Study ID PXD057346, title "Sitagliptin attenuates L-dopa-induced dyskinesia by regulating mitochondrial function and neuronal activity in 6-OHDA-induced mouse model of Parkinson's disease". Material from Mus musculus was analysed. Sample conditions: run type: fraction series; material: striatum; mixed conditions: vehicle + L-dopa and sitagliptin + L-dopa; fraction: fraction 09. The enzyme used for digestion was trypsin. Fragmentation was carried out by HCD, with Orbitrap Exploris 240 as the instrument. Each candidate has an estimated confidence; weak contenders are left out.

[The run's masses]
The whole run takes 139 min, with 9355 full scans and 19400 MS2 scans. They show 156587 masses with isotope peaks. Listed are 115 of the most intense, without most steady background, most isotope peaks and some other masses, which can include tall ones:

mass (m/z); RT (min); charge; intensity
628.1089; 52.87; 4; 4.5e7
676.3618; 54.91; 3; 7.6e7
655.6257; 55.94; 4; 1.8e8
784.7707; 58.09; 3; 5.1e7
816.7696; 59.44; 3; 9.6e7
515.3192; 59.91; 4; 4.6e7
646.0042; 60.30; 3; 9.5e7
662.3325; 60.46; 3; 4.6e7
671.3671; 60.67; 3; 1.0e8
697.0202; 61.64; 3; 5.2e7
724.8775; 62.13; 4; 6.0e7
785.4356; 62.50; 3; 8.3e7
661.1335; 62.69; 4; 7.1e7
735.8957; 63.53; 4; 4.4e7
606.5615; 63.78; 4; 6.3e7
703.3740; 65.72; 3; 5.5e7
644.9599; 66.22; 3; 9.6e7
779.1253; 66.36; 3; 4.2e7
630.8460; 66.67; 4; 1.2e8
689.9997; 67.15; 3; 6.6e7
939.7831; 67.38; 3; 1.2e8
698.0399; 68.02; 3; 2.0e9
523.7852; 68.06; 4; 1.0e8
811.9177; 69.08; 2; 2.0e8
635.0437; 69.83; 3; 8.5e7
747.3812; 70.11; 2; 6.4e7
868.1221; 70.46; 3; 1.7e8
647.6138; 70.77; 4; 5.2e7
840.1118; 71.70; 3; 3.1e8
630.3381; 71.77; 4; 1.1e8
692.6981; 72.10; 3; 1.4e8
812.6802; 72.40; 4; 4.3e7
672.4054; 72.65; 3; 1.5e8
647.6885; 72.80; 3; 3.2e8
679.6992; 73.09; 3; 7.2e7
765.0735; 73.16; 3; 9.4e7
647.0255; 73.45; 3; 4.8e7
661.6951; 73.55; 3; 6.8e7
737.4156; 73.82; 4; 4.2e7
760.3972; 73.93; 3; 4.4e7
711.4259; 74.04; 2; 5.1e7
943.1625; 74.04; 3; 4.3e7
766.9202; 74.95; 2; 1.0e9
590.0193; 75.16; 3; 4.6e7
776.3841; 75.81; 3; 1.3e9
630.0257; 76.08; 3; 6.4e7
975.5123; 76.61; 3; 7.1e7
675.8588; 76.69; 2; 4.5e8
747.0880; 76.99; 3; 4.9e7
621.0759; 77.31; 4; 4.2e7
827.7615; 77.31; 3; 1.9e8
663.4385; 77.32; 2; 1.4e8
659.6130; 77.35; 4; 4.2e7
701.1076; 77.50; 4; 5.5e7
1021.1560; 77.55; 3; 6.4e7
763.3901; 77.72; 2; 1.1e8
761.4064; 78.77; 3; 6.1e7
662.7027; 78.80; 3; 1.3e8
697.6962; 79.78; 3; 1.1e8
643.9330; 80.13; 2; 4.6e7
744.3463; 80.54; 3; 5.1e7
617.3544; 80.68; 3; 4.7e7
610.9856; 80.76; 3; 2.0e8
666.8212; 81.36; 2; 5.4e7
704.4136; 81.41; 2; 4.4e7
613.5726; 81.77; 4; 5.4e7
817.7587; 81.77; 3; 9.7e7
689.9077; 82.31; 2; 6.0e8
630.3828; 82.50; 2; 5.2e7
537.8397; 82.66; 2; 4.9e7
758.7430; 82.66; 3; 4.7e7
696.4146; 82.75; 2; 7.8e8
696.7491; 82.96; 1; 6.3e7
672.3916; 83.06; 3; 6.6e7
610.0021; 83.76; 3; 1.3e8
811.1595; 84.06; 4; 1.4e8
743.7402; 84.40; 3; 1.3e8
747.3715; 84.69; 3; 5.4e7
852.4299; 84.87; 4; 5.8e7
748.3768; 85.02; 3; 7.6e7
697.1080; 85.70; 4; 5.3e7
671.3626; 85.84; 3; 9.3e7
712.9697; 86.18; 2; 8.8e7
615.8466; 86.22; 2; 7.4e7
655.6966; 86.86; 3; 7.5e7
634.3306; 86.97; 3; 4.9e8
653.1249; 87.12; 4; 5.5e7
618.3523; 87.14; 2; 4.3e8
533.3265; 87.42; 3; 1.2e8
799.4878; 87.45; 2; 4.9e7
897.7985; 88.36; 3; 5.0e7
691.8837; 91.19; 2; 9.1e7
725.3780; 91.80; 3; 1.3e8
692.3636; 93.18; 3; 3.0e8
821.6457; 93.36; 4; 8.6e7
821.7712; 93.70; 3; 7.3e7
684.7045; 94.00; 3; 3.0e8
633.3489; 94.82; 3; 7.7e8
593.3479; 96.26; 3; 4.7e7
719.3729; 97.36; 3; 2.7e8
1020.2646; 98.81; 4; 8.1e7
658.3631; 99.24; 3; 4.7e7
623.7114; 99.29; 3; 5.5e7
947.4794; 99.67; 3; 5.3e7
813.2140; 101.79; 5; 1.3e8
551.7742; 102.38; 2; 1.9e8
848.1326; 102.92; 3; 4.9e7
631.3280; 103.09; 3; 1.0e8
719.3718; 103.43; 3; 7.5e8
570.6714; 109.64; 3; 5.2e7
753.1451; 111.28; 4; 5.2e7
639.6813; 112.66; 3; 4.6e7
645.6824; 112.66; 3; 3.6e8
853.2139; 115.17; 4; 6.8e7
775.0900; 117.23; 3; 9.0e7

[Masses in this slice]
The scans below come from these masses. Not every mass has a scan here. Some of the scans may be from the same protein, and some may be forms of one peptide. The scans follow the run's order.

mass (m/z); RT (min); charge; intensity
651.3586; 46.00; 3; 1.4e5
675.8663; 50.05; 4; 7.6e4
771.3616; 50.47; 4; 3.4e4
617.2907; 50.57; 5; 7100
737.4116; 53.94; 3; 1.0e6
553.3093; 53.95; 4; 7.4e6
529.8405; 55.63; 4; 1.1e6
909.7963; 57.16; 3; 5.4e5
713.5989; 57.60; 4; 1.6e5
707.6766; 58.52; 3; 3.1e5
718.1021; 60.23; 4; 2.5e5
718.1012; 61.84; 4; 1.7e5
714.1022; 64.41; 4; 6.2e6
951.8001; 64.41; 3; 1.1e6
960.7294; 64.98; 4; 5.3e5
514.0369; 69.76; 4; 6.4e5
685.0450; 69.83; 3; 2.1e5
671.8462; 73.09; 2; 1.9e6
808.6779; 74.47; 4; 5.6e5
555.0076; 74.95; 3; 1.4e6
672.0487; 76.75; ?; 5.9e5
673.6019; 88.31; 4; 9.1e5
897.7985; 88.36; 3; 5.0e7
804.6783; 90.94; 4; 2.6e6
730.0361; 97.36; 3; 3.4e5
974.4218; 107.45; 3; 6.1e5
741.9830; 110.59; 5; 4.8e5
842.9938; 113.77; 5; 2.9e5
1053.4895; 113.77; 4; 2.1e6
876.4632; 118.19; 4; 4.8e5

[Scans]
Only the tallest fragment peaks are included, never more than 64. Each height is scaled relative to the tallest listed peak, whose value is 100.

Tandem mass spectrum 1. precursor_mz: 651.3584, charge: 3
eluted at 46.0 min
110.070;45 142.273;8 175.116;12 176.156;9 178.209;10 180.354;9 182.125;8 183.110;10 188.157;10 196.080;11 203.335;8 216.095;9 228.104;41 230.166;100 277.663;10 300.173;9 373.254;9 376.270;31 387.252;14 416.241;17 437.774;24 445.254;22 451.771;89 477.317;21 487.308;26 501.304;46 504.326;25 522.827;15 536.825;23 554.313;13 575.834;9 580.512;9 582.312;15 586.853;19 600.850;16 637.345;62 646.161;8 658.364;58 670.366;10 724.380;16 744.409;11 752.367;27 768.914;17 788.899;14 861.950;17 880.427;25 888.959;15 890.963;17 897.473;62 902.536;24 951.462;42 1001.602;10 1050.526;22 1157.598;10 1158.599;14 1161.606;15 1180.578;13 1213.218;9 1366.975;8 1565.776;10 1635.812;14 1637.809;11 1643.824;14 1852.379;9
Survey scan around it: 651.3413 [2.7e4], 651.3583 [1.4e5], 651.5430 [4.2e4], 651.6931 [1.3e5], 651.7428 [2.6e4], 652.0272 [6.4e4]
Interpretation: [TMT6plex]-WK[TMT6plex]EVAQDC[Carbamidomethyl]TK[TMT6plex]
Match probability: 0.99
Peaks accounted for: 230.166 tag ion, 376.270 y1, 387.252 b2^2+, 416.241 b1, 451.771 b3^2+, 477.317 y2, 501.304 b4^2+, 536.825 b5^2+, 600.850 b6^2+, 637.345 y3, 658.364 b7^2+, 752.367 y4, 768.914 y9^2+, 788.899 b9^2+, 880.427 y5, 902.536 b3, 951.462 y6, 1001.602 b4, 1050.526 y7

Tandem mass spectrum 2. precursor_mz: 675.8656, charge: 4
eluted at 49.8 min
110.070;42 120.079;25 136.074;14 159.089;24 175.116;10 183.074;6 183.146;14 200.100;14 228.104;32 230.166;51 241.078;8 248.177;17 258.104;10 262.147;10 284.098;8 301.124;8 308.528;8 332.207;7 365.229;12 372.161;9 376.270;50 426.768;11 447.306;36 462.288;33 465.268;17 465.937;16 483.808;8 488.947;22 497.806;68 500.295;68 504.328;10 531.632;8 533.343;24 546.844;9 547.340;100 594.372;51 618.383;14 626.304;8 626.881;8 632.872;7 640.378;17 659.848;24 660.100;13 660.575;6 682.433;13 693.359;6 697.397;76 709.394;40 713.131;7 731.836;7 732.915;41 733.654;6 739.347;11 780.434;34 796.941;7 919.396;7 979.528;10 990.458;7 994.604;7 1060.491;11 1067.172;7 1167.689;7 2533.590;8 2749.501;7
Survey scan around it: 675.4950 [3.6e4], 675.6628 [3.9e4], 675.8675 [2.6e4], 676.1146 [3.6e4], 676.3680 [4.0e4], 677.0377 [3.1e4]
Interpretation: [TMT6plex]-GK[TMT6plex]AHAAVWNAQEAQADFAK[TMT6plex]
Match probability: 0.99
Peaks accounted for: 110.070 imm(H), 120.079 imm(F), 159.089 imm(W), 200.100 int. AQ, 230.166 tag ion, 258.104 int. QE, 301.124 int. WN, 308.528 b5^3+, 332.207 b6^3+, 365.229 b7^3+, 372.161 int. WNA, 376.270 y1, 426.768 b4^2+, 447.306 y2, 462.288 b5^2+, 465.268 b9^3+, 488.947 b10^3+, 497.806 b6^2+, 531.632 b11^3+, 547.340 b7^2+, 594.372 y3, 640.378 b8^2+, 697.397 b9^2+, 709.394 y4, 732.915 b10^2+, 780.434 y5, 796.941 b11^2+, 979.528 y7, 994.604 b6

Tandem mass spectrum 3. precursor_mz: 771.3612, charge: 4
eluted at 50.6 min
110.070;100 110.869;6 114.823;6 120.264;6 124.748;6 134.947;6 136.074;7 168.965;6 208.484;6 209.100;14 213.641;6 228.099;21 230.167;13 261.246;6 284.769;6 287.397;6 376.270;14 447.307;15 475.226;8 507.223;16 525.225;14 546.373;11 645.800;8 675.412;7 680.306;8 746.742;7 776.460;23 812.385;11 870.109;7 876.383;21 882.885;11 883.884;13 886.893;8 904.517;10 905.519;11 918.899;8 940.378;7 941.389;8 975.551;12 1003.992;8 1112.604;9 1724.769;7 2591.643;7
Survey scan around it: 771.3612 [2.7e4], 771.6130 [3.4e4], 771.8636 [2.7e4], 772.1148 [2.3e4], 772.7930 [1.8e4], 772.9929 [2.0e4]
Interpretation: [TMT6plex]-SEM[Oxidation]EM[Oxidation]AHLYSLC[Carbamidomethyl]DAAHAQTEVAK[TMT6plex]
Match probability: 0.90
Peaks accounted for: 110.070 imm(H), 136.074 imm(Y), 209.100 int. AH, 230.167 tag ion, 376.270 y1, 447.307 y2, 546.373 y3, 675.412 y4, 776.460 y5, 876.383 b6-CH4SO, 904.517 y6, 905.519 y6 isotope, 940.378 b6, 941.389 b14-H2O^2+, 975.551 y7, 1112.604 y8

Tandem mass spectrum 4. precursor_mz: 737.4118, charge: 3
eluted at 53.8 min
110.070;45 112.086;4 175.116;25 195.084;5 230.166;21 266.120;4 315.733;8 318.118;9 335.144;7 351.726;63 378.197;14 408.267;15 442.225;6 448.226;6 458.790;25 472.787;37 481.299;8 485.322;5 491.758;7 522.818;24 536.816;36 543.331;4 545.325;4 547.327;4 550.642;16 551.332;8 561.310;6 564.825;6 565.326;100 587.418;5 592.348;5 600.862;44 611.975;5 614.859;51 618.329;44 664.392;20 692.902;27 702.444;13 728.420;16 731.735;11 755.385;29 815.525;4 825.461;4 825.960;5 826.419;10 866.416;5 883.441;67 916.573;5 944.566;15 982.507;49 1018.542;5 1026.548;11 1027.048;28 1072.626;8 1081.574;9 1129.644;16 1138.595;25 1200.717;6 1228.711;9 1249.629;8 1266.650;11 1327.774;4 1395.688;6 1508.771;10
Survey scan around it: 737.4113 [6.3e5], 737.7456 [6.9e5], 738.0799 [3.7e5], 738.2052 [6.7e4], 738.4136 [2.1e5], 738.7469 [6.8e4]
Interpretation: [TMT6plex]-K[TMT6plex]DLEQGVVGAHGLLC[Carbamidomethyl]R
Match probability: 0.99
Peaks accounted for: 110.070 imm(H), 112.086 imm(R-NH3), 175.116 y1, 195.084 int. HG, 230.166 tag ion, 266.120 int. GAH, 318.118 y2-NH3, 335.144 y2, 351.726 b2^2+, 378.197 y6^2+, 408.267 b3^2+, 442.225 y8^2+, 448.226 y3, 472.787 b4^2+, 491.758 y9^2+, 536.816 b5^2+, 561.310 y4, 565.326 b6^2+, 587.418 b1, 614.859 b7^2+, 618.329 y5, 664.392 b8^2+, 692.902 b9^2+, 702.444 b2, 728.420 b10^2+, 731.735 p-NH3^3+, 755.385 y6, 815.525 b3, 825.461 b12^2+, 825.960 b12^2+ isotope, 826.419 y7, 866.416 y8-NH3, 883.441 y8, 916.573 a4, 944.566 b4, 982.507 y9, 1072.626 b5, 1081.574 y10, 1129.644 b6, 1138.595 y11, 1200.717 a7, 1228.711 b7, 1249.629 y12-NH3, 1266.650 y12, 1327.774 b8, 1395.688 y13, 1508.771 y14

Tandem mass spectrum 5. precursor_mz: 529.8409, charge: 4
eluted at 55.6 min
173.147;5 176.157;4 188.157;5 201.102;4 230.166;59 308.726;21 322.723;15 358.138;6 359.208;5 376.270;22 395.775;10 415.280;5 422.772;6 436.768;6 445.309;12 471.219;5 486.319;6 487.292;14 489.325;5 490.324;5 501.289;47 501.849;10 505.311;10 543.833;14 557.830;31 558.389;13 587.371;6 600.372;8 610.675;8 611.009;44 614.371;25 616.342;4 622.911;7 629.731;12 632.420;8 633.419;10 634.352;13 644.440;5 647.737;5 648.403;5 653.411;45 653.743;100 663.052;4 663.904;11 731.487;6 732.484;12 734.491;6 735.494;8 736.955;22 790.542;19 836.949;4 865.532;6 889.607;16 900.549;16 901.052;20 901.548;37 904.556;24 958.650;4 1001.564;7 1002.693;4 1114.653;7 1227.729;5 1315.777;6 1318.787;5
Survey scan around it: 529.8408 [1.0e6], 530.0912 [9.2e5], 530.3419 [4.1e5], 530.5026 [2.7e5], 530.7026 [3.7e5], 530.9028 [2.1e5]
Interpretation: [TMT6plex]-GK[TMT6plex]PMELIVGK[TMT6plex]K[TMT6plex]
Match probability: 0.99
Peaks accounted for: 230.166 tag ion, 322.723 b2^2+, 358.138 int. PME, 376.270 y1, 395.775 y3^2+, 436.768 b4^2+, 445.309 y4^2+, 471.219 int. PMEL, 501.289 b5^2+, 501.849 y5^2+, 557.830 b6^2+, 558.389 y6^2+, 614.371 b7^2+, 622.911 y7^2+, 644.440 b2, 663.904 b8^2+, 736.955 y9^2+, 790.542 y3, 889.607 y4, 1001.564 b5, 1002.693 y5, 1114.653 b6, 1227.729 b7

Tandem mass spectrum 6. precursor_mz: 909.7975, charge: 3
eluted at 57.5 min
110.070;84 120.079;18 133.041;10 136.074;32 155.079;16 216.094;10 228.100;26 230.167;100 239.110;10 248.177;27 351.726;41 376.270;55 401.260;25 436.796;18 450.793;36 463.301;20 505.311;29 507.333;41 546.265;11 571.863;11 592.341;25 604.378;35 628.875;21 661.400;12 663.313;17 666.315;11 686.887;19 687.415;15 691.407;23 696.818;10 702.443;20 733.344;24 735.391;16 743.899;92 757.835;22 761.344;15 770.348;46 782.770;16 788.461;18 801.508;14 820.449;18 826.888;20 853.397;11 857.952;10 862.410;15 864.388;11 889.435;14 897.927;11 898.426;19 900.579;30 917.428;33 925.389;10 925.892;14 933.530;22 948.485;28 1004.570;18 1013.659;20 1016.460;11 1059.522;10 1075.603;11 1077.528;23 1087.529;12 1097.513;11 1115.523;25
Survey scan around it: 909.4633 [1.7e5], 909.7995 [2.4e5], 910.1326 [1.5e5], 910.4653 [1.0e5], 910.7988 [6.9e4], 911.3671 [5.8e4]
Interpretation: [TMT6plex]-EESTGPSPTHTGELAAIEVESK[TMT6plex]
Match probability: 0.99
Peaks accounted for: 110.070 imm(H), 230.167 tag ion, 376.270 y1, 463.301 y2, 592.341 y3, 691.407 y4, 696.818 b12-H2O^2+, 733.344 b5, 761.344 b13-H2O^2+, 770.348 b13^2+, 820.449 y5, 826.888 b14^2+, 853.397 b15-H2O^2+, 862.410 b15^2+, 889.435 a7, 897.927 b16^2+, 898.426 b16^2+ isotope, 917.428 b7, 933.530 y6, 1004.570 y7, 1059.522 b19-H2O^2+, 1075.603 y8, 1087.529 a9, 1097.513 b9-H2O, 1115.523 b9

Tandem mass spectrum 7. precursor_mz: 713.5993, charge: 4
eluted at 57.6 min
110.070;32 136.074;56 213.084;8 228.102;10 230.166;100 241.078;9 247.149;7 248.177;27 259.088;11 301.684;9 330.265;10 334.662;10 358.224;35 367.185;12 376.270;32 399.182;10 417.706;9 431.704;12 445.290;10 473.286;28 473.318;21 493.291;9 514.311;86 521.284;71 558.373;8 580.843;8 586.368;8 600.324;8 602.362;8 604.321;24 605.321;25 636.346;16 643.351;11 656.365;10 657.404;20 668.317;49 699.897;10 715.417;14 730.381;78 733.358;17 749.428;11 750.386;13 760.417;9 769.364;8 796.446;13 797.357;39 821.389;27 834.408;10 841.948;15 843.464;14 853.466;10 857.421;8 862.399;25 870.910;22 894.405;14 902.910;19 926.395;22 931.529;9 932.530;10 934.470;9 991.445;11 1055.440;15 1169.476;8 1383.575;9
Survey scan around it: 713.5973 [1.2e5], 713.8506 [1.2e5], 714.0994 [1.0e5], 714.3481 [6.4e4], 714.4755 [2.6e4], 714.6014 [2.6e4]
Interpretation: [TMT6plex]-QYM[Oxidation]EEENYDK[TMT6plex]IISEC[Carbamidomethyl]S[Dehydrated]K[TMT6plex]
Match probability: 0.90
Peaks accounted for: 136.074 imm(Y), 230.166 tag ion, 358.224 b1, 376.270 y1, 445.290 y2, 493.291 a2, 521.284 b2, 586.368 int. DK[TMT6plex]I, 604.321 b3-CH4SO, 605.321 y3, 636.346 int. YDK[TMT6plex], 668.317 b3, 733.358 b4-CH4SO, 749.428 int. YDK[TMT6plex]I, 750.386 int. NYDK[TMT6plex], 760.417 y9^2+, 769.364 a4, 797.357 b4, 821.389 y5, 841.948 y10^2+, 862.399 b5-CH4SO, 894.405 b10-NH3^2+, 902.910 b10^2+, 926.395 b5, 934.470 y6, 991.445 b6-CH4SO, 1055.440 b6, 1169.476 b7, 1383.575 b9-CH4SO

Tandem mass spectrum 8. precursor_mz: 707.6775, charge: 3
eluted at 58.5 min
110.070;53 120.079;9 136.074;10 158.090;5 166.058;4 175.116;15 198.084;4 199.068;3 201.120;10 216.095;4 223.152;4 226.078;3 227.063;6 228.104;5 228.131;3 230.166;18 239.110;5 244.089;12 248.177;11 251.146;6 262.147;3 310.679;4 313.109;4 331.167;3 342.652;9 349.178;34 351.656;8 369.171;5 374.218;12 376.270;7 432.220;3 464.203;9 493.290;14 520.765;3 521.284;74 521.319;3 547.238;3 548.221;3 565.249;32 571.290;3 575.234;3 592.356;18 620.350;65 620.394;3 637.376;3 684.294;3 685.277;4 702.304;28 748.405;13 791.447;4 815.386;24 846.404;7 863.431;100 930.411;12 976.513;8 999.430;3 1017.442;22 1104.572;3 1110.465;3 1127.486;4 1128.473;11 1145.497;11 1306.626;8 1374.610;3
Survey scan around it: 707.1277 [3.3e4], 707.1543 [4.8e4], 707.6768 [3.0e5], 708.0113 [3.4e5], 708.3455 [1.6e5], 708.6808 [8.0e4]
Interpretation: [TMT6plex]-GSFVQDIQSDIHTDSSR
Match probability: 0.99
Peaks accounted for: 110.070 imm(H), 120.079 imm(F), 158.090 y1-NH3, 175.116 y1, 198.084 int. QS-H2O, 216.095 int. QS, 223.152 int. IH-CO, 228.131 int. VQ, 230.166 tag ion, 239.110 int. HT, 244.089 int. QD, 251.146 int. IH, 262.147 y2, 331.167 y3-H2O, 342.652 y6-H2O^2+, 349.178 y3, 351.656 y6^2+, 374.218 b2, 464.203 y4, 493.290 a3, 521.284 b3, 547.238 y5-H2O, 548.221 y5-NH3, 565.249 y5, 592.356 a4, 620.350 b4, 684.294 y6-H2O, 685.277 y6-NH3, 702.304 y6, 748.405 b5, 815.386 y7, 846.404 b6-NH3, 863.431 b6, 930.411 y8, 976.513 b7, 999.430 y9-H2O, 1017.442 y9, 1104.572 b8, 1127.486 y10-H2O, 1128.473 y10-NH3, 1145.497 y10, 1306.626 b10

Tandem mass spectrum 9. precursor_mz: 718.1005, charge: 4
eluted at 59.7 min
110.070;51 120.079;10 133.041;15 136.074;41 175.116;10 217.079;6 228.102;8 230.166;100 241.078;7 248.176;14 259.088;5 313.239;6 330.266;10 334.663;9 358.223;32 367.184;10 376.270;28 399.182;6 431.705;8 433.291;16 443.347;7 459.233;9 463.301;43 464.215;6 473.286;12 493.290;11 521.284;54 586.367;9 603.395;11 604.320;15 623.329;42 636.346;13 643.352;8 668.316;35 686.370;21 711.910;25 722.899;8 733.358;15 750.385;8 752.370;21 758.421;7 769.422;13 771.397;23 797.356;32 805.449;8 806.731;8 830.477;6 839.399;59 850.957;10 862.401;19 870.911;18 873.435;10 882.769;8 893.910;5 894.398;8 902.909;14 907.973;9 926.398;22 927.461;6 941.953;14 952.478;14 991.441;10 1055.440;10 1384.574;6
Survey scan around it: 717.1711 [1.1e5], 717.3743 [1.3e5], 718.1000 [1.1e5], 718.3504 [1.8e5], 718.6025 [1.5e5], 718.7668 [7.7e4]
Relative to scan 7, this peptide measures about 18.00 Da heavier. Recurring here: that scan's b1, b2, b3, b4, b5, b6, b10^2+ and y1. Shifted by that mass, divided by the ion's charge: scan 7's y2 to 463.301, y3 to 623.329, y5 to 839.399, y6 to 952.478, y9^2+ to 769.422.
Interpretation: [TMT6plex]-QYM[Oxidation]EEENYDK[TMT6plex]IISEC[Carbamidomethyl]SK[TMT6plex]
Match probability: 0.99
Peaks accounted for: 133.041 imm(C(cam)), 136.074 imm(Y), 217.079 int. SE, 230.166 tag ion, 241.078 int. EE-H2O, 259.088 int. EE, 358.223 b1, 376.270 y1, 463.301 y2, 473.286 int. DK[TMT6plex], 493.290 a2, 521.284 b2, 586.367 int. DK[TMT6plex]I, 604.320 b3-CH4SO, 623.329 y3, 636.346 int. YDK[TMT6plex], 668.316 b3, 711.910 y8^2+, 733.358 b4-CH4SO, 750.385 int. NYDK[TMT6plex], 752.370 y4, 769.422 y9^2+, 797.356 b4, 839.399 y5, 850.957 y10^2+, 862.401 b5-CH4SO, 893.910 b10-H2O^2+, 894.398 b10-NH3^2+, 902.909 b10^2+, 907.973 y11^2+, 926.398 b5, 952.478 y6, 991.441 b6-CH4SO, 1055.440 b6

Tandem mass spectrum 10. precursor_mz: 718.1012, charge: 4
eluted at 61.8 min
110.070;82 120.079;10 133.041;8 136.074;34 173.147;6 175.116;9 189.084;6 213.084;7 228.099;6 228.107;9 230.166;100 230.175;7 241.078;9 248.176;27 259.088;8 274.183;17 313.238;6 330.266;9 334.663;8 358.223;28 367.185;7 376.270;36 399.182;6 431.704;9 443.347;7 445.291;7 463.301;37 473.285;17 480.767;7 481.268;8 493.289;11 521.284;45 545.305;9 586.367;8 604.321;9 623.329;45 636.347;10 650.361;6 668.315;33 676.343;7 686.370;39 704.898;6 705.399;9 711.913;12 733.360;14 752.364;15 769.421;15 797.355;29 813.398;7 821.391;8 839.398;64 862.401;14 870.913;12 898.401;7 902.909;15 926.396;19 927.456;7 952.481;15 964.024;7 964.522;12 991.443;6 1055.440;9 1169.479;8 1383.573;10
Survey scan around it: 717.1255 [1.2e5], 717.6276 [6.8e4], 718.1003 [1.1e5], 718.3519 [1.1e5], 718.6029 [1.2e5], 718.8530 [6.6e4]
The same precursor as scan 9, but 2 min later. Recurring here: that scan's y1, y2, y3, y4, y5, y6, y8^2+ and y9^2+.
Interpretation: [TMT6plex]-QYM[Oxidation]EEENYDK[TMT6plex]IISEC[Carbamidomethyl]SK[TMT6plex]
Match probability: 0.99
Peaks accounted for: 133.041 imm(C(cam)), 136.074 imm(Y), 230.166 tag ion, 241.078 int. EE-H2O, 259.088 int. EE, 358.223 b1, 376.270 y1, 445.291 y2-H2O, 463.301 y2, 473.285 int. DK[TMT6plex], 493.289 a2, 521.284 b2, 586.367 int. DK[TMT6plex]I, 604.321 b3-CH4SO, 623.329 y3, 636.347 int. YDK[TMT6plex], 668.315 b3, 711.913 y8^2+, 733.360 b4-CH4SO, 752.364 y4, 769.421 y9^2+, 797.355 b4, 821.391 y5-H2O, 839.398 y5, 862.401 b5-CH4SO, 898.401 a5, 902.909 b10^2+, 926.396 b5, 952.481 y6, 991.443 b6-CH4SO, 1055.440 b6, 1169.479 b7, 1383.573 b9-CH4SO

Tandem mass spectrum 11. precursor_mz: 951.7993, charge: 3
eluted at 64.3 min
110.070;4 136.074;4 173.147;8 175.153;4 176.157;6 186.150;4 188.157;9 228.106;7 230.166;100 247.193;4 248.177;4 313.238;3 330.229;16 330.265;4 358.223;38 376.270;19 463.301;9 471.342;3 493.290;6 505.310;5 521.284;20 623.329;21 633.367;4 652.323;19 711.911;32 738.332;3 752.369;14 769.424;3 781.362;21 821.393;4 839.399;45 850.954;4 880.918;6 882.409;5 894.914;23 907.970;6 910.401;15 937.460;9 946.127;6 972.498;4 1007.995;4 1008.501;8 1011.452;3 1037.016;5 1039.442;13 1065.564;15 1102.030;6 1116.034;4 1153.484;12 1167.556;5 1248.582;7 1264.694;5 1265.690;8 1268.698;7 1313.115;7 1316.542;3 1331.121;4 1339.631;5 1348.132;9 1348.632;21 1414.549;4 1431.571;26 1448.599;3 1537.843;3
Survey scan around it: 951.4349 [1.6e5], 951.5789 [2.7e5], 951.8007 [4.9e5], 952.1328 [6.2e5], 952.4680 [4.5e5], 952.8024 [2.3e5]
Compared with scan 9, the neutral mass is about 16.00 Da lighter. Recurring here: that scan's y2, y3, y4, y5, y8^2+, y9^2+, y10^2+ and y11^2+. Moved by the same mass, divided by the ion's charge: that scan's b3 to 652.323, b4 to 781.362, b5 to 910.401, b6 to 1039.442, b10^2+ to 894.914.
Interpretation: [TMT6plex]-QYMEEENYDK[TMT6plex]IISEC[Carbamidomethyl]SK[TMT6plex]
Match probability: 0.99
Peaks accounted for: 136.074 imm(Y), 230.166 tag ion, 330.229 a1, 358.223 b1, 376.270 y1, 463.301 y2, 471.342 int. K[TMT6plex]I, 493.290 a2, 521.284 b2, 623.329 y3, 652.323 b3, 711.911 y8^2+, 752.369 y4, 769.424 y9^2+, 781.362 b4, 821.393 y5-H2O, 839.399 y5, 850.954 y10^2+, 882.409 a5, 894.914 b10^2+, 907.970 y11^2+, 910.401 b5, 946.127 p-NH3^3+, 972.498 y12^2+, 1007.995 b12^2+, 1008.501 b12^2+ isotope, 1011.452 a6, 1037.016 y13^2+, 1039.442 b6, 1065.564 y7, 1116.034 b14^2+, 1153.484 b7, 1248.582 y16^2+, 1316.542 b8, 1414.549 b9-NH3, 1431.571 b9, 1537.843 y9

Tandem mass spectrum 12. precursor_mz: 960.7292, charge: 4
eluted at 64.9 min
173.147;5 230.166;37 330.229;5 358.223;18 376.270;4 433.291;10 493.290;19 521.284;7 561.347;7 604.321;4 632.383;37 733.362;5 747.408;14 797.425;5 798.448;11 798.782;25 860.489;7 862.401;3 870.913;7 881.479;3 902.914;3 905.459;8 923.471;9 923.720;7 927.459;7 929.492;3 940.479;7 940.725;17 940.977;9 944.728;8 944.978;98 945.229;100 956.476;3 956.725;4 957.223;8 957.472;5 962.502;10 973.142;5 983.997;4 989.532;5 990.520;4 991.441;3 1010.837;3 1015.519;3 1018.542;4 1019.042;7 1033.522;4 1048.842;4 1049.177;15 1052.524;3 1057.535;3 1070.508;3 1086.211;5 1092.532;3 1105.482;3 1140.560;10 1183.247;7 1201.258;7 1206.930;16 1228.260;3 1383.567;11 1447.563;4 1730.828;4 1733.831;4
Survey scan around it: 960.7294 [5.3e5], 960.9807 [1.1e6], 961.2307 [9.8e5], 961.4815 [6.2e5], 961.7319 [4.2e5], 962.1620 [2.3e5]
Compared with scan 10, this peptide measures about 970.51 Da heavier. Recurring here: that scan's b1, b2, b10^2+ and y1.
Interpretation: [TMT6plex]-QYM[Oxidation]EEENYDK[TMT6plex]IISEC[Carbamidomethyl]SK[TMT6plex]EIDAQGK[TMT6plex]
Match probability: 0.99
Peaks accounted for: 230.166 tag ion, 330.229 a1, 358.223 b1, 376.270 y1, 433.291 y2, 493.290 a2, 521.284 b2, 561.347 y3, 604.321 b3-CH4SO, 632.383 y4, 733.362 b4-CH4SO, 747.408 y5, 797.425 y10^2+, 798.448 y15^3+, 798.782 y15^3+ isotope, 860.489 y6, 862.401 b5-CH4SO, 902.914 b10^2+, 905.459 y12^2+, 944.728 p-CH4SO^4+, 956.476 p-NH3^4+, 956.725 p-NH3^4+ isotope, 989.532 y7, 991.441 b6-CH4SO, 1018.542 y14^2+, 1019.042 y14^2+ isotope, 1105.482 b7-CH4SO, 1383.567 b9-CH4SO, 1447.563 b9

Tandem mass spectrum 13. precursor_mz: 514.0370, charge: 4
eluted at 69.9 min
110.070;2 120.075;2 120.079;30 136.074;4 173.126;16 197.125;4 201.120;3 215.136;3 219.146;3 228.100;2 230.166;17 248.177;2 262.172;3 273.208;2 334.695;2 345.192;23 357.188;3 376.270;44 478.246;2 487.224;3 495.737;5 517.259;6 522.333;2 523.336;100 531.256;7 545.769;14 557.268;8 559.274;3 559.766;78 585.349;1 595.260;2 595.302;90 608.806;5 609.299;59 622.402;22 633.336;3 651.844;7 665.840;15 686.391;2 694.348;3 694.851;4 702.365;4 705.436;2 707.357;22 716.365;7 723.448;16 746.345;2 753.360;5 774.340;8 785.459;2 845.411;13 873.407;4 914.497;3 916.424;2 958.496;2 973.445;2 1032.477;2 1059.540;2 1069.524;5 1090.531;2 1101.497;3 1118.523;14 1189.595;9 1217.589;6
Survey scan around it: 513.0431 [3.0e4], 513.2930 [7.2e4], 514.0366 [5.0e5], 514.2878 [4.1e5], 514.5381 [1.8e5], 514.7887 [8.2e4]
Interpretation: [TMT6plex]-DPDRGYGAGVITVFK[TMT6plex]
Match probability: 0.99
Peaks accounted for: 120.079 imm(F), 136.074 imm(Y), 173.126 int. TV-CO, 197.125 int. IT-H2O, 201.120 int. TV, 215.136 int. IT, 230.166 tag ion, 262.172 y2^2+, 345.192 b1, 357.188 b4^2+, 376.270 y1, 487.224 b7-NH3^2+, 495.737 b7^2+, 523.336 y2, 531.256 b8^2+, 557.268 b3, 559.766 b9^2+, 609.299 b10^2+, 622.402 y3, 665.840 b11^2+, 705.436 y4-H2O, 707.357 b12-H2O^2+, 716.365 b12^2+, 723.448 y4, 753.360 b5-NH3, 916.424 b6-NH3, 973.445 b7-NH3, 1090.531 a9, 1101.497 b9-NH3, 1118.523 b9, 1189.595 a10, 1217.589 b10

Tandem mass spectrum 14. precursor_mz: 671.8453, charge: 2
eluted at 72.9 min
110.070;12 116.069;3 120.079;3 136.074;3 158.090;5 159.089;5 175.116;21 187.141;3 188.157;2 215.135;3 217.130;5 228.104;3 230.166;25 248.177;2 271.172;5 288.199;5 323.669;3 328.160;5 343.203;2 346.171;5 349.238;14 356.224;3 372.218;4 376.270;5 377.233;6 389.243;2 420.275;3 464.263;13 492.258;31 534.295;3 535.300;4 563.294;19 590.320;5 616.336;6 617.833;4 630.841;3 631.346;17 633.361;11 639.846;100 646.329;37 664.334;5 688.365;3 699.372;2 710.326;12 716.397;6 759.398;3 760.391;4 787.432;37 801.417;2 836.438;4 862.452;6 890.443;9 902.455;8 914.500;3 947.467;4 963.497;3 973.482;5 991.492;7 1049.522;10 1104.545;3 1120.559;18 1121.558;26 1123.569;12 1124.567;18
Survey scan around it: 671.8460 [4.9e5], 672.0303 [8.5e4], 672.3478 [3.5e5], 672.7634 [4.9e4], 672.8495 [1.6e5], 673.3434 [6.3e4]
Interpretation: [TMT6plex]-FDAM[Oxidation]PFTLR
Match probability: 0.99
Peaks accounted for: 120.079 imm(F), 158.090 y1-NH3, 175.116 y1, 230.166 tag ion, 271.172 y2-NH3, 288.199 y2, 328.160 int. PFT-H2O, 346.171 int. PFT, 349.238 a1, 372.218 y3-NH3, 377.233 b1, 389.243 y3, 464.263 a2, 492.258 b2, 535.300 a3, 563.294 b3, 616.336 y5-NH3, 633.361 y5, 639.846 p-CH4SO^2+, 646.329 b4-CH4SO, 710.326 b4, 716.397 y6-CH4SO, 787.432 y7-CH4SO, 890.443 b6-CH4SO, 902.455 y8-CH4SO, 991.492 b7-CH4SO

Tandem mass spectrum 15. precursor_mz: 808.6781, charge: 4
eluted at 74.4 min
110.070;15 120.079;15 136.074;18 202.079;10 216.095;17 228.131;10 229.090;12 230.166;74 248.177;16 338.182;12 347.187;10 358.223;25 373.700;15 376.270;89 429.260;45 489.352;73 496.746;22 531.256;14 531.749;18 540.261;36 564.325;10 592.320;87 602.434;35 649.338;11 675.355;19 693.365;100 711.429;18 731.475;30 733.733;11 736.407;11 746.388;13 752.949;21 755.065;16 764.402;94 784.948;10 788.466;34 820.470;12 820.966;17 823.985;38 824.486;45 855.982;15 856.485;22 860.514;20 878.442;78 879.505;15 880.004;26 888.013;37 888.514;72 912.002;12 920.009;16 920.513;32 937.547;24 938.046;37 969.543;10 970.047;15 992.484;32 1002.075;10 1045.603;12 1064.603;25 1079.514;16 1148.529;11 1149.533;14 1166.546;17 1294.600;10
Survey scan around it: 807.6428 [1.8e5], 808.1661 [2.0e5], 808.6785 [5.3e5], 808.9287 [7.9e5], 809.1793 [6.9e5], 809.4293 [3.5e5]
Interpretation: [TMT6plex]-QAYTANNSSQVQAAM[Oxidation]K[TMT6plex]GFEEIIK[TMT6plex]
Match probability: 0.99
Peaks accounted for: 120.079 imm(F), 136.074 imm(Y), 202.079 int. NS, 216.095 int. SQ, 228.131 int. QV, 229.090 int. NN, 230.166 tag ion, 358.223 b1, 376.270 y1, 429.260 b2, 489.352 y2, 564.325 a3, 592.320 b3, 602.434 y3, 675.355 b4-H2O, 693.365 b4, 711.429 y8^2+, 731.475 y4, 736.407 a5, 746.388 b5-H2O, 752.949 y9-CH4SO^2+, 764.402 b5, 784.948 y9^2+, 788.466 y10-CH4SO^2+, 820.470 y10^2+, 820.966 y10^2+ isotope, 823.985 y11-CH4SO^2+, 824.486 y11-CH4SO^2+ isotope, 855.982 y11^2+, 856.485 y11^2+ isotope, 860.514 y5, 878.442 b6, 888.013 y12-CH4SO^2+, 888.514 y12-CH4SO^2+ isotope, 920.009 y12^2+, 920.513 y12^2+ isotope, 937.547 y13-CH4SO^2+, 938.046 y13-CH4SO^2+ isotope, 969.543 y13^2+, 970.047 y13^2+ isotope, 992.484 b7, 1064.603 y7, 1079.514 b8, 1148.529 b9-H2O, 1149.533 b9-H2O isotope, 1166.546 b9, 1294.600 b10

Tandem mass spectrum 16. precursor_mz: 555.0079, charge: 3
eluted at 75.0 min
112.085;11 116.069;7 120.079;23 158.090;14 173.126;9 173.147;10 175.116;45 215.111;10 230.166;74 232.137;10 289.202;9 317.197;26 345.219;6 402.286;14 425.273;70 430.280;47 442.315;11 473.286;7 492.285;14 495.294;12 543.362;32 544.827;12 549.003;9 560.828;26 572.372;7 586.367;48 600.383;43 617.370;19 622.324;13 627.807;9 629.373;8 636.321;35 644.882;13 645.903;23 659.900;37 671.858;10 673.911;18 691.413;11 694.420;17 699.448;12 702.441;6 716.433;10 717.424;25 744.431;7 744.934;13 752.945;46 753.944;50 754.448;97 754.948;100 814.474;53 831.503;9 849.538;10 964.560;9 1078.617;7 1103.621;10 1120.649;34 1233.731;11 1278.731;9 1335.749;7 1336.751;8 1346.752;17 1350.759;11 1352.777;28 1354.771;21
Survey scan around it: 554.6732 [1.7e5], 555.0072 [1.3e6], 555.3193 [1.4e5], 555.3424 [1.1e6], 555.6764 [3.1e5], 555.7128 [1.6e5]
Interpretation: [TMT6plex]-SLIGVDK[TMT6plex]FLGR
Match probability: 0.99
Peaks accounted for: 112.085 imm(R-NH3), 120.079 imm(F), 158.090 y1-NH3, 175.116 y1, 215.111 y2-NH3, 230.166 tag ion, 232.137 y2, 289.202 a1, 317.197 b1, 345.219 y3, 402.286 a2, 425.273 y5^2+, 430.280 b2, 473.286 int. DK[TMT6plex], 492.285 y4, 543.362 b3, 549.003 p-H2O^3+, 560.828 y8^2+, 586.367 b7^2+, 600.383 b4, 617.370 y9^2+, 629.373 int. GVDK[TMT6plex], 659.900 b8^2+, 673.911 y10^2+, 699.448 b5, 814.474 b6, 849.538 y5, 964.560 y6, 1103.621 y8-NH3, 1120.649 y8, 1233.731 y9

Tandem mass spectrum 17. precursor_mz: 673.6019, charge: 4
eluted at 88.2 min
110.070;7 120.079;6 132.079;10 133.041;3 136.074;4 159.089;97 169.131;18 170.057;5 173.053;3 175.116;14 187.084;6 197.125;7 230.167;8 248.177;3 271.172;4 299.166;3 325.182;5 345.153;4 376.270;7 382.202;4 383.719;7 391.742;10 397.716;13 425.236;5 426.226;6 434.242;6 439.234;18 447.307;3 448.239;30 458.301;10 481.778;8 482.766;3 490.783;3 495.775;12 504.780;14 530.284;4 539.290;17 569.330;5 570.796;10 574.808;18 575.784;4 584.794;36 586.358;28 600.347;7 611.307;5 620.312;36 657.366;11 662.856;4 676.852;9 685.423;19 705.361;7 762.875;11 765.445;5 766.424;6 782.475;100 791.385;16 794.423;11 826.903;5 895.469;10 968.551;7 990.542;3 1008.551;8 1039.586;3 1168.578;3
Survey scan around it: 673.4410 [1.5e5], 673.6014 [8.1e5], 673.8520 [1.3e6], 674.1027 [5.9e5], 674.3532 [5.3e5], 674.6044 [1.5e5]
Interpretation: [TMT6plex]-QIEGHTIC[Carbamidomethyl]ALGDGAAWPVQGLIR
Match probability: 0.99
Peaks accounted for: 110.070 imm(H), 133.041 imm(C(cam)), 159.089 imm(W), 169.131 int. PV-CO, 173.053 int. GD, 175.116 y1, 197.125 int. PV, 230.167 tag ion, 271.172 y2-NH3, 299.166 int. QGL, 325.182 int. PVQ, 345.153 int. IC[Carbamidomethyl]A, 382.202 int. PVQG, 391.742 y7^2+, 397.716 b5^2+, 439.234 b6-H2O^2+, 448.239 b6^2+, 458.301 y4, 495.775 b7-H2O^2+, 504.780 b7^2+, 569.330 y5-NH3, 575.784 b8-H2O^2+, 584.794 b8^2+, 586.358 y5, 600.347 b3, 611.307 b9-H2O^2+, 620.312 b9^2+, 657.366 b4, 676.852 b10^2+, 685.423 y6, 705.361 b11^2+, 762.875 b12^2+, 765.445 y7-NH3, 766.424 a5, 782.475 y7, 791.385 b13^2+, 794.423 b5, 826.903 b14^2+, 895.469 b6, 968.551 y8, 990.542 b7-H2O, 1008.551 b7, 1039.586 y9, 1168.578 b8

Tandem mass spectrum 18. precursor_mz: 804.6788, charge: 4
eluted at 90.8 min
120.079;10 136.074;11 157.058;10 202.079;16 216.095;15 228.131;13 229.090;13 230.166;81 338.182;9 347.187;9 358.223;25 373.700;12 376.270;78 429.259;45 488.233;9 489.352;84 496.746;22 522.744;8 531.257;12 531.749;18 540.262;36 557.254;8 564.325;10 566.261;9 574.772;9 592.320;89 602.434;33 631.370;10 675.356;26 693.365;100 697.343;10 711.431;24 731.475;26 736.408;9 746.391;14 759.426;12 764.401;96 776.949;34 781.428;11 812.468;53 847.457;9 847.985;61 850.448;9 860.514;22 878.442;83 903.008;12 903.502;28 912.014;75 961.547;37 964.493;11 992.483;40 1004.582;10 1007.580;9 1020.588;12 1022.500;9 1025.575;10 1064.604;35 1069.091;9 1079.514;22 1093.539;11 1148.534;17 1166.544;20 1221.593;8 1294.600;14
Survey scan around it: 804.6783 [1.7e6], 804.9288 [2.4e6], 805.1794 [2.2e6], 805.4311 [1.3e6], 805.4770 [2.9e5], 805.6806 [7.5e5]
Against scan 15, this peptide measures about 16.00 Da lighter. Recurring here: scan 15's b10, y1, y2, y3, y4, y5, y7 and y8^2+. Shifted by that mass, divided by the ion's charge: that scan's y9^2+ to 776.949, y10^2+ to 812.468, y11^2+ to 847.985, y12^2+ to 912.014, y13^2+ to 961.547.
Interpretation: [TMT6plex]-QAYTANNSSQVQAAMK[TMT6plex]GFEEIIK[TMT6plex]
Match probability: 0.99
Peaks accounted for: 120.079 imm(F), 136.074 imm(Y), 202.079 int. NS, 216.095 int. SQ, 228.131 int. QV, 229.090 int. NN, 230.166 tag ion, 358.223 b1, 376.270 y1, 429.259 b2, 489.352 y2, 564.325 a3, 592.320 b3, 602.434 y3, 631.370 int. AAMK[TMT6plex], 675.356 b4-H2O, 693.365 b4, 711.431 y8^2+, 731.475 y4, 736.408 a5, 746.391 b5-H2O, 764.401 b5, 776.949 y9^2+, 812.468 y10^2+, 847.985 y11^2+, 850.448 a6, 860.514 y5, 878.442 b6, 903.008 y12-H2O^2+, 903.502 y12-NH3^2+, 912.014 y12^2+, 961.547 y13^2+, 964.493 a7, 992.483 b7, 1007.580 y6, 1025.575 y14^2+, 1064.604 y7, 1069.091 y15^2+, 1079.514 b8, 1148.534 b9-H2O, 1166.544 b9, 1294.600 b10

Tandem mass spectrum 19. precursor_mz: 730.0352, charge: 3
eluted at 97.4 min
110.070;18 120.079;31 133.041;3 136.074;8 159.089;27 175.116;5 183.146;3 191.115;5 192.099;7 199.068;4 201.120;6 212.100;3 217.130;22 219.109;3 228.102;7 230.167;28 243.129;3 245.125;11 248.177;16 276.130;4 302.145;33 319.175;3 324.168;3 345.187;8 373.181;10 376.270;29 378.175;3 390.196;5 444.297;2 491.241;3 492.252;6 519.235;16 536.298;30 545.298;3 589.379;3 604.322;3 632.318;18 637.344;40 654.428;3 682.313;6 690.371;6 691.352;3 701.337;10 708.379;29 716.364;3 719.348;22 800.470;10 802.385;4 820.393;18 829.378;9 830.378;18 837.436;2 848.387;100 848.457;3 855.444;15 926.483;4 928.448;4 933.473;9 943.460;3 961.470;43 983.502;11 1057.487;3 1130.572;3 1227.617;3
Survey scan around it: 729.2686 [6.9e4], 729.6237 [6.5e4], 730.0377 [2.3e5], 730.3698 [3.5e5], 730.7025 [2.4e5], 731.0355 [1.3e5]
Interpretation: [TMT6plex]-C[Carbamidomethyl]ELSEIPFGAFATC[Carbamidomethyl]K[TMT6plex]
Match probability: 0.99
Peaks accounted for: 120.079 imm(F), 133.041 imm(C(cam)), 191.115 int. AF-CO, 201.120 int. LS, 217.130 int. PF-CO, 219.109 int. AF, 230.167 tag ion, 243.129 int. EL, 245.125 int. PF, 276.130 int. FGA, 302.145 int. PFG, 319.175 y3^2+, 373.181 int. PFGA, 376.270 y1, 390.196 b1, 491.241 a2, 492.252 y7^2+, 519.235 b2, 536.298 y2, 604.322 a3, 632.318 b3, 637.344 y3, 690.371 y4-H2O, 691.352 y4-NH3, 701.337 b4-H2O, 708.379 y4, 719.348 b4, 820.393 a5, 830.378 b5-H2O, 837.436 y5-H2O, 848.387 b5, 855.444 y5, 926.483 y6, 933.473 a6, 943.460 b6-H2O, 961.470 b6, 983.502 y7, 1130.572 y8, 1227.617 y9

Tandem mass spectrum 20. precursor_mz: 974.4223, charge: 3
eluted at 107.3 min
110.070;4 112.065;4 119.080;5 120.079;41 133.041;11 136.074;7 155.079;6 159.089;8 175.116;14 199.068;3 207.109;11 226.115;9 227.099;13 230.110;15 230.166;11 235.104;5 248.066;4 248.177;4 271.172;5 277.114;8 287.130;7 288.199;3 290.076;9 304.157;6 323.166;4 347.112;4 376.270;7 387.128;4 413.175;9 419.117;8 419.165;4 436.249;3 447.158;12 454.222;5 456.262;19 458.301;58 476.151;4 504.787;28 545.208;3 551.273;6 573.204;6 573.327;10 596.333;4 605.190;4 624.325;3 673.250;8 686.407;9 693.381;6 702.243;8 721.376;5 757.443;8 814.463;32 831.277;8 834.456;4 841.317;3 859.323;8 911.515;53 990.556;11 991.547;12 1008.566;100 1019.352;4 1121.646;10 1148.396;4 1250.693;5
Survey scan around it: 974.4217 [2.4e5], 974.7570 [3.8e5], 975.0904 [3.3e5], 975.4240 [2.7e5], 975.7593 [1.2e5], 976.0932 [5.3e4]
Interpretation: TQGC[Carbamidomethyl]PEWC[Carbamidomethyl]EEC[Carbamidomethyl]SFELPPGALDGLLR
Match probability: 0.99
Peaks accounted for: 120.079 imm(F), 133.041 imm(C(cam)), 155.079 int. PG, 159.089 imm(W), 175.116 y1, 207.109 int. SF-CO, 226.115 int. PGA, 227.099 int. PE, 230.110 b2, 235.104 int. SF, 248.066 int. C[Carbamidomethyl]S, 271.172 y2-NH3, 277.114 int. FE, 287.130 b3, 288.199 y2, 290.076 int. C[Carbamidomethyl]E, 323.166 int. PPGA, 347.112 int. WC[Carbamidomethyl], 387.128 int. C[Carbamidomethyl]PE, 413.175 int. PEW, 419.117 int. C[Carbamidomethyl]EE, 419.165 a4, 436.249 int. PPGAL, 447.158 b4, 454.222 int. PGALD, 456.262 y9^2+, 458.301 y4, 476.151 int. EWC[Carbamidomethyl], 504.787 y10^2+, 551.273 int. PPGALD, 573.204 int. C[Carbamidomethyl]PEW, 573.327 y5, 605.190 int. EWC[Carbamidomethyl]E, 673.250 b6, 686.407 y6, 702.243 int. PEWC[Carbamidomethyl]E, 757.443 y7, 814.463 y8, 841.317 b7-H2O, 859.323 b7, 911.515 y9, 990.556 y10-H2O, 991.547 y10-NH3, 1008.566 y10, 1019.352 b8, 1121.646 y11, 1148.396 b9, 1250.693 y12

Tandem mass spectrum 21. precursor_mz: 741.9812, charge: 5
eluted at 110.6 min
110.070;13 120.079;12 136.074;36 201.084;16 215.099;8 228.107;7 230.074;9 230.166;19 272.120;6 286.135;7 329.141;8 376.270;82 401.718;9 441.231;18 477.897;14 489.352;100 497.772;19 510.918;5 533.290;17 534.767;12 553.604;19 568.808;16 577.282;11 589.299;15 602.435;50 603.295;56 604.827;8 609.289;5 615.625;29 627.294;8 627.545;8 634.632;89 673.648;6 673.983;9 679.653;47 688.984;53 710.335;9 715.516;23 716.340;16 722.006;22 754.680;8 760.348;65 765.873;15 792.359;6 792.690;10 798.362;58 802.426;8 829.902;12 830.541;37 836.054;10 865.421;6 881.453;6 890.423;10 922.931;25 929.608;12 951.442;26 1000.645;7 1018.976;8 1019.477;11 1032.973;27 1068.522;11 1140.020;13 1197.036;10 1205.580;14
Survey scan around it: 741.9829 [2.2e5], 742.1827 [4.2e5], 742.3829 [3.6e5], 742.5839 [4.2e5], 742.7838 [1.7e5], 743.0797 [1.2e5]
Interpretation: [TMT6plex]-FRPGDEHHPEVQADGYVDNLAEAVDLLLK[TMT6plex]
Match probability: 0.99
Peaks accounted for: 110.070 imm(H), 120.079 imm(F), 136.074 imm(Y), 201.084 int. AE, 215.099 int. VD, 230.074 int. DN, 230.166 tag ion, 272.120 int. AEA, 286.135 int. AVD, 329.141 int. VDN, 376.270 y1, 401.718 b5^2+, 477.897 b10^3+, 489.352 y2, 510.918 b11^3+, 534.767 b7^2+, 553.604 b12^3+, 577.282 b13^3+, 602.435 y3, 603.295 b8^2+, 615.625 b14^3+, 634.632 b15^3+, 688.984 b16^3+, 715.516 y4, 716.340 b10^2+, 722.006 b17^3+, 760.348 b18^3+, 765.873 b11^2+, 798.362 b19^3+, 802.426 b5, 829.902 b12^2+, 830.541 y5, 836.054 b20^3+, 865.421 b13^2+, 922.931 b14^2+, 929.608 y6, 951.442 b15^2+, 1000.645 y7, 1032.973 b16^2+, 1068.522 b7, 1140.020 b18^2+, 1197.036 b19^2+, 1205.580 b8

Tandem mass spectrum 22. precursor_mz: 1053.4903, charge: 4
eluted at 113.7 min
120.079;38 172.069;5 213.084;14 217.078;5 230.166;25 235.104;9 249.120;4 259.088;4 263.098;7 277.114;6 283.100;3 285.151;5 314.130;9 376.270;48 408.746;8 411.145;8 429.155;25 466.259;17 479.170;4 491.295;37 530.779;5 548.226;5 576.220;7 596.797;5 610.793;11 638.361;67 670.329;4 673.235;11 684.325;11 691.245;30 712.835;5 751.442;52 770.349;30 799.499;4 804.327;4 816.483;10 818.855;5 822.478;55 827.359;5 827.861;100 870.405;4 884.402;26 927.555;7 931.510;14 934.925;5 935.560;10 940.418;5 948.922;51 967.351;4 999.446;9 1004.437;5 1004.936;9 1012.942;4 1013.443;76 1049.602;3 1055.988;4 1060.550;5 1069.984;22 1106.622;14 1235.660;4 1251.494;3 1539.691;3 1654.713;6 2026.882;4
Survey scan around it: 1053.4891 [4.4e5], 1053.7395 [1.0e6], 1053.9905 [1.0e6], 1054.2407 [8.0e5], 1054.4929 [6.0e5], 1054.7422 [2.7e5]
Interpretation: [TMT6plex]-NK[TMT6plex]DDEC[Carbamidomethyl]FGDDIEELPDTDFDFEGNLALFDK[TMT6plex]
Match probability: 0.99
Peaks accounted for: 120.079 imm(F), 172.069 int. GN, 213.084 int. PD, 217.078 int. DT, 230.166 tag ion, 235.104 int. DF-CO, 249.120 int. FE-CO, 259.088 int. EE, 263.098 int. DF, 277.114 int. FE, 285.151 int. GNL, 314.130 int. PDT, 376.270 y1, 408.746 b3^2+, 429.155 int. PDTD, 466.259 b4^2+, 479.170 int. DTDF, 491.295 y2, 530.779 b5^2+, 576.220 int. PDTDF, 610.793 b6^2+, 638.361 y3, 684.325 b7^2+, 691.245 int. PDTDFD, 712.835 b8^2+, 751.442 y4, 770.349 b9^2+, 816.483 b3, 818.855 b10-H2O^2+, 822.478 y5, 827.861 b10^2+, 884.402 b11^2+, 931.510 b4, 935.560 y6, 940.418 b12-NH3^2+, 948.922 b12^2+, 1004.437 b13-H2O^2+, 1004.936 b13-NH3^2+, 1013.443 b13^2+, 1049.602 y7, 1060.550 b5, 1069.984 b14^2+, 1106.622 y8, 1235.660 y9, 1539.691 b9, 1654.713 b10

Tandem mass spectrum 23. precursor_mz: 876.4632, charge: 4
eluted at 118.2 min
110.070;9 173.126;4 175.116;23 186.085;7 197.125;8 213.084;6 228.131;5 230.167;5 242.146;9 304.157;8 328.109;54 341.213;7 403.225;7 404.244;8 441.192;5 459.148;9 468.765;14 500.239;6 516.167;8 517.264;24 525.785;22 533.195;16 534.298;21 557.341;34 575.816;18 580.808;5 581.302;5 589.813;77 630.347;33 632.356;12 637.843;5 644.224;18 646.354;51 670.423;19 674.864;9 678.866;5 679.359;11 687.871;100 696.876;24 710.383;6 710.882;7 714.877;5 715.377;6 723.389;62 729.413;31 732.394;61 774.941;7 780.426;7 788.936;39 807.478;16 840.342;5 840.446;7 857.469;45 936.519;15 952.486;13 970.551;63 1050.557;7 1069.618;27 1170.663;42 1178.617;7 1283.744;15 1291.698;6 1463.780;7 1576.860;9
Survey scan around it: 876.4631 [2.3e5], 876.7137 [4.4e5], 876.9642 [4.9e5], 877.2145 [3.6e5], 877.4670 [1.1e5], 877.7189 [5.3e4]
Interpretation: [TMT6plex]-VLDLHENQLTALPDDMGQLTVLQVLNVER
Match probability: 0.99
Peaks accounted for: 110.070 imm(H), 175.116 y1, 186.085 int. GQ, 213.084 int. PD, 228.131 int. QV, 230.167 tag ion, 242.146 int. QL, 304.157 y2, 328.109 int. PDD, 341.213 int. VLQ, 403.225 y3, 404.244 b5^2+, 441.192 int. LPDD, 459.148 int. PDDM, 468.765 b6^2+, 500.239 y4-NH3, 516.167 int. PDDMG, 517.264 y4, 525.785 b7^2+, 557.341 b3, 580.808 b8-H2O^2+, 581.302 b8-NH3^2+, 589.813 b8^2+, 630.347 y5, 637.843 b9-NH3^2+, 644.224 int. PDDMGQ, 646.354 b9^2+, 670.423 b4, 687.871 b10-H2O^2+, 696.876 b10^2+, 723.389 b11-H2O^2+, 729.413 y6, 732.394 b11^2+, 780.426 b12-NH3^2+, 788.936 b12^2+, 807.478 b5, 840.446 y7-NH3, 857.469 y7, 936.519 b6, 952.486 b15^2+, 970.551 y8, 1050.557 b7, 1069.618 y9, 1170.663 y10, 1178.617 b8, 1283.744 y11, 1291.698 b9, 1463.780 b11, 1576.860 b12

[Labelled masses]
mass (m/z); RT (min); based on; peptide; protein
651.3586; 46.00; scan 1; [TMT6plex]-WK[TMT6plex]EVAQDC[Carbamidomethyl]TK[TMT6plex]; Tomm70
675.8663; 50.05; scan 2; [TMT6plex]-GK[TMT6plex]AHAAVWNAQEAQADFAK[TMT6plex]; Aip
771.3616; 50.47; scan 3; [TMT6plex]-SEM[Oxidation]EM[Oxidation]AHLYSLC[Carbamidomethyl]DAAHAQTEVAK[TMT6plex]; Tomm70
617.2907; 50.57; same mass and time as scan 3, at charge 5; [TMT6plex]-SEM[Oxidation]EM[Oxidation]AHLYSLC[Carbamidomethyl]DAAHAQTEVAK[TMT6plex]; Tomm70
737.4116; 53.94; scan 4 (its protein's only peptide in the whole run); [TMT6plex]-K[TMT6plex]DLEQGVVGAHGLLC[Carbamidomethyl]R; Grhpr (rests on one peptide)
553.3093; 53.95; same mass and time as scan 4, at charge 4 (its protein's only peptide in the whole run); [TMT6plex]-K[TMT6plex]DLEQGVVGAHGLLC[Carbamidomethyl]R; Grhpr (rests on one peptide)
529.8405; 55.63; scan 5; [TMT6plex]-GK[TMT6plex]PMELIVGK[TMT6plex]K[TMT6plex]; Aip
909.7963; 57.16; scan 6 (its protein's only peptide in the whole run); [TMT6plex]-EESTGPSPTHTGELAAIEVESK[TMT6plex]; Snx15 (rests on one peptide)
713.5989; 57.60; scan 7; [TMT6plex]-QYM[Oxidation]EEENYDK[TMT6plex]IISEC[Carbamidomethyl]S[Dehydrated]K[TMT6plex]; Tomm70
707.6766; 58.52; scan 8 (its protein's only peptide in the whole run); [TMT6plex]-GSFVQDIQSDIHTDSSR; Acbd5 (rests on one peptide)
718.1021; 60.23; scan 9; [TMT6plex]-QYM[Oxidation]EEENYDK[TMT6plex]IISEC[Carbamidomethyl]SK[TMT6plex]; Tomm70
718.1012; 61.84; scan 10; [TMT6plex]-QYM[Oxidation]EEENYDK[TMT6plex]IISEC[Carbamidomethyl]SK[TMT6plex]; Tomm70
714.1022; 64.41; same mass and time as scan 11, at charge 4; [TMT6plex]-QYMEEENYDK[TMT6plex]IISEC[Carbamidomethyl]SK[TMT6plex]; Tomm70
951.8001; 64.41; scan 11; [TMT6plex]-QYMEEENYDK[TMT6plex]IISEC[Carbamidomethyl]SK[TMT6plex]; Tomm70
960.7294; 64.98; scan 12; [TMT6plex]-QYM[Oxidation]EEENYDK[TMT6plex]IISEC[Carbamidomethyl]SK[TMT6plex]EIDAQGK[TMT6plex]; Tomm70
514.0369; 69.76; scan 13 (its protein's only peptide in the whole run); [TMT6plex]-DPDRGYGAGVITVFK[TMT6plex]; Adprs (rests on one peptide)
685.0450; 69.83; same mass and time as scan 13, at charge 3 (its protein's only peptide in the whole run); [TMT6plex]-DPDRGYGAGVITVFK[TMT6plex]; Adprs (rests on one peptide)
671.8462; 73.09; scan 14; [TMT6plex]-FDAM[Oxidation]PFTLR; Pa2g4
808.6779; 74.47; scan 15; [TMT6plex]-QAYTANNSSQVQAAM[Oxidation]K[TMT6plex]GFEEIIK[TMT6plex]; Tomm70
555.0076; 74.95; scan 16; [TMT6plex]-SLIGVDK[TMT6plex]FLGR; Rab11fip5
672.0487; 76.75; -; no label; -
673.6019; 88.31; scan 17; [TMT6plex]-QIEGHTIC[Carbamidomethyl]ALGDGAAWPVQGLIR; Ndufv1
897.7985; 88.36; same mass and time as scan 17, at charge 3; [TMT6plex]-QIEGHTIC[Carbamidomethyl]ALGDGAAWPVQGLIR; Ndufv1
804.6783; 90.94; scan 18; [TMT6plex]-QAYTANNSSQVQAAMK[TMT6plex]GFEEIIK[TMT6plex]; Tomm70
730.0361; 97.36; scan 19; [TMT6plex]-C[Carbamidomethyl]ELSEIPFGAFATC[Carbamidomethyl]K[TMT6plex]; Lrsam1
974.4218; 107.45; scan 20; TQGC[Carbamidomethyl]PEWC[Carbamidomethyl]EEC[Carbamidomethyl]SFELPPGALDGLLR; Rab11fip5
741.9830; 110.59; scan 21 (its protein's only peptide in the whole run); [TMT6plex]-FRPGDEHHPEVQADGYVDNLAEAVDLLLK[TMT6plex]; Lhpp (rests on one peptide)
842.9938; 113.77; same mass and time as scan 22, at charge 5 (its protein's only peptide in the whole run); [TMT6plex]-NK[TMT6plex]DDEC[Carbamidomethyl]FGDDIEELPDTDFDFEGNLALFDK[TMT6plex]; Edc3 (rests on one peptide)
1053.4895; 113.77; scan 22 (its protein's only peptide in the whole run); [TMT6plex]-NK[TMT6plex]DDEC[Carbamidomethyl]FGDDIEELPDTDFDFEGNLALFDK[TMT6plex]; Edc3 (rests on one peptide)
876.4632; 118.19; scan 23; [TMT6plex]-VLDLHENQLTALPDDMGQLTVLQVLNVER; Lrsam1

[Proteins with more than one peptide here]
- Scans 1, 3, 7, 9, 10, 11, 12, 15 and 18: 5 peptides of Mitochondrial import receptor subunit TOM70 (Tomm70, Q9CZW5). These scans cover residues 172-181, 306-329, 451-473 and 580-602 of its 611 residues.
- Scans 2 and 5: 2 peptides of AH receptor-interacting protein (Aip, O08915). These scans cover residues 57-67 and 272-290 of its 330 residues.
- Scans 16 and 20: 2 peptides of Rab11 family-interacting protein 5 (Rab11fip5, Q8R361). These scans cover residues 63-87 and 116-126 of its 645 residues.
- Scans 19 and 23: 2 peptides of E3 ubiquitin-protein ligase LRSAM1 (Lrsam1, Q80ZI6). These scans cover residues 39-53 and 85-113 of its 727 residues.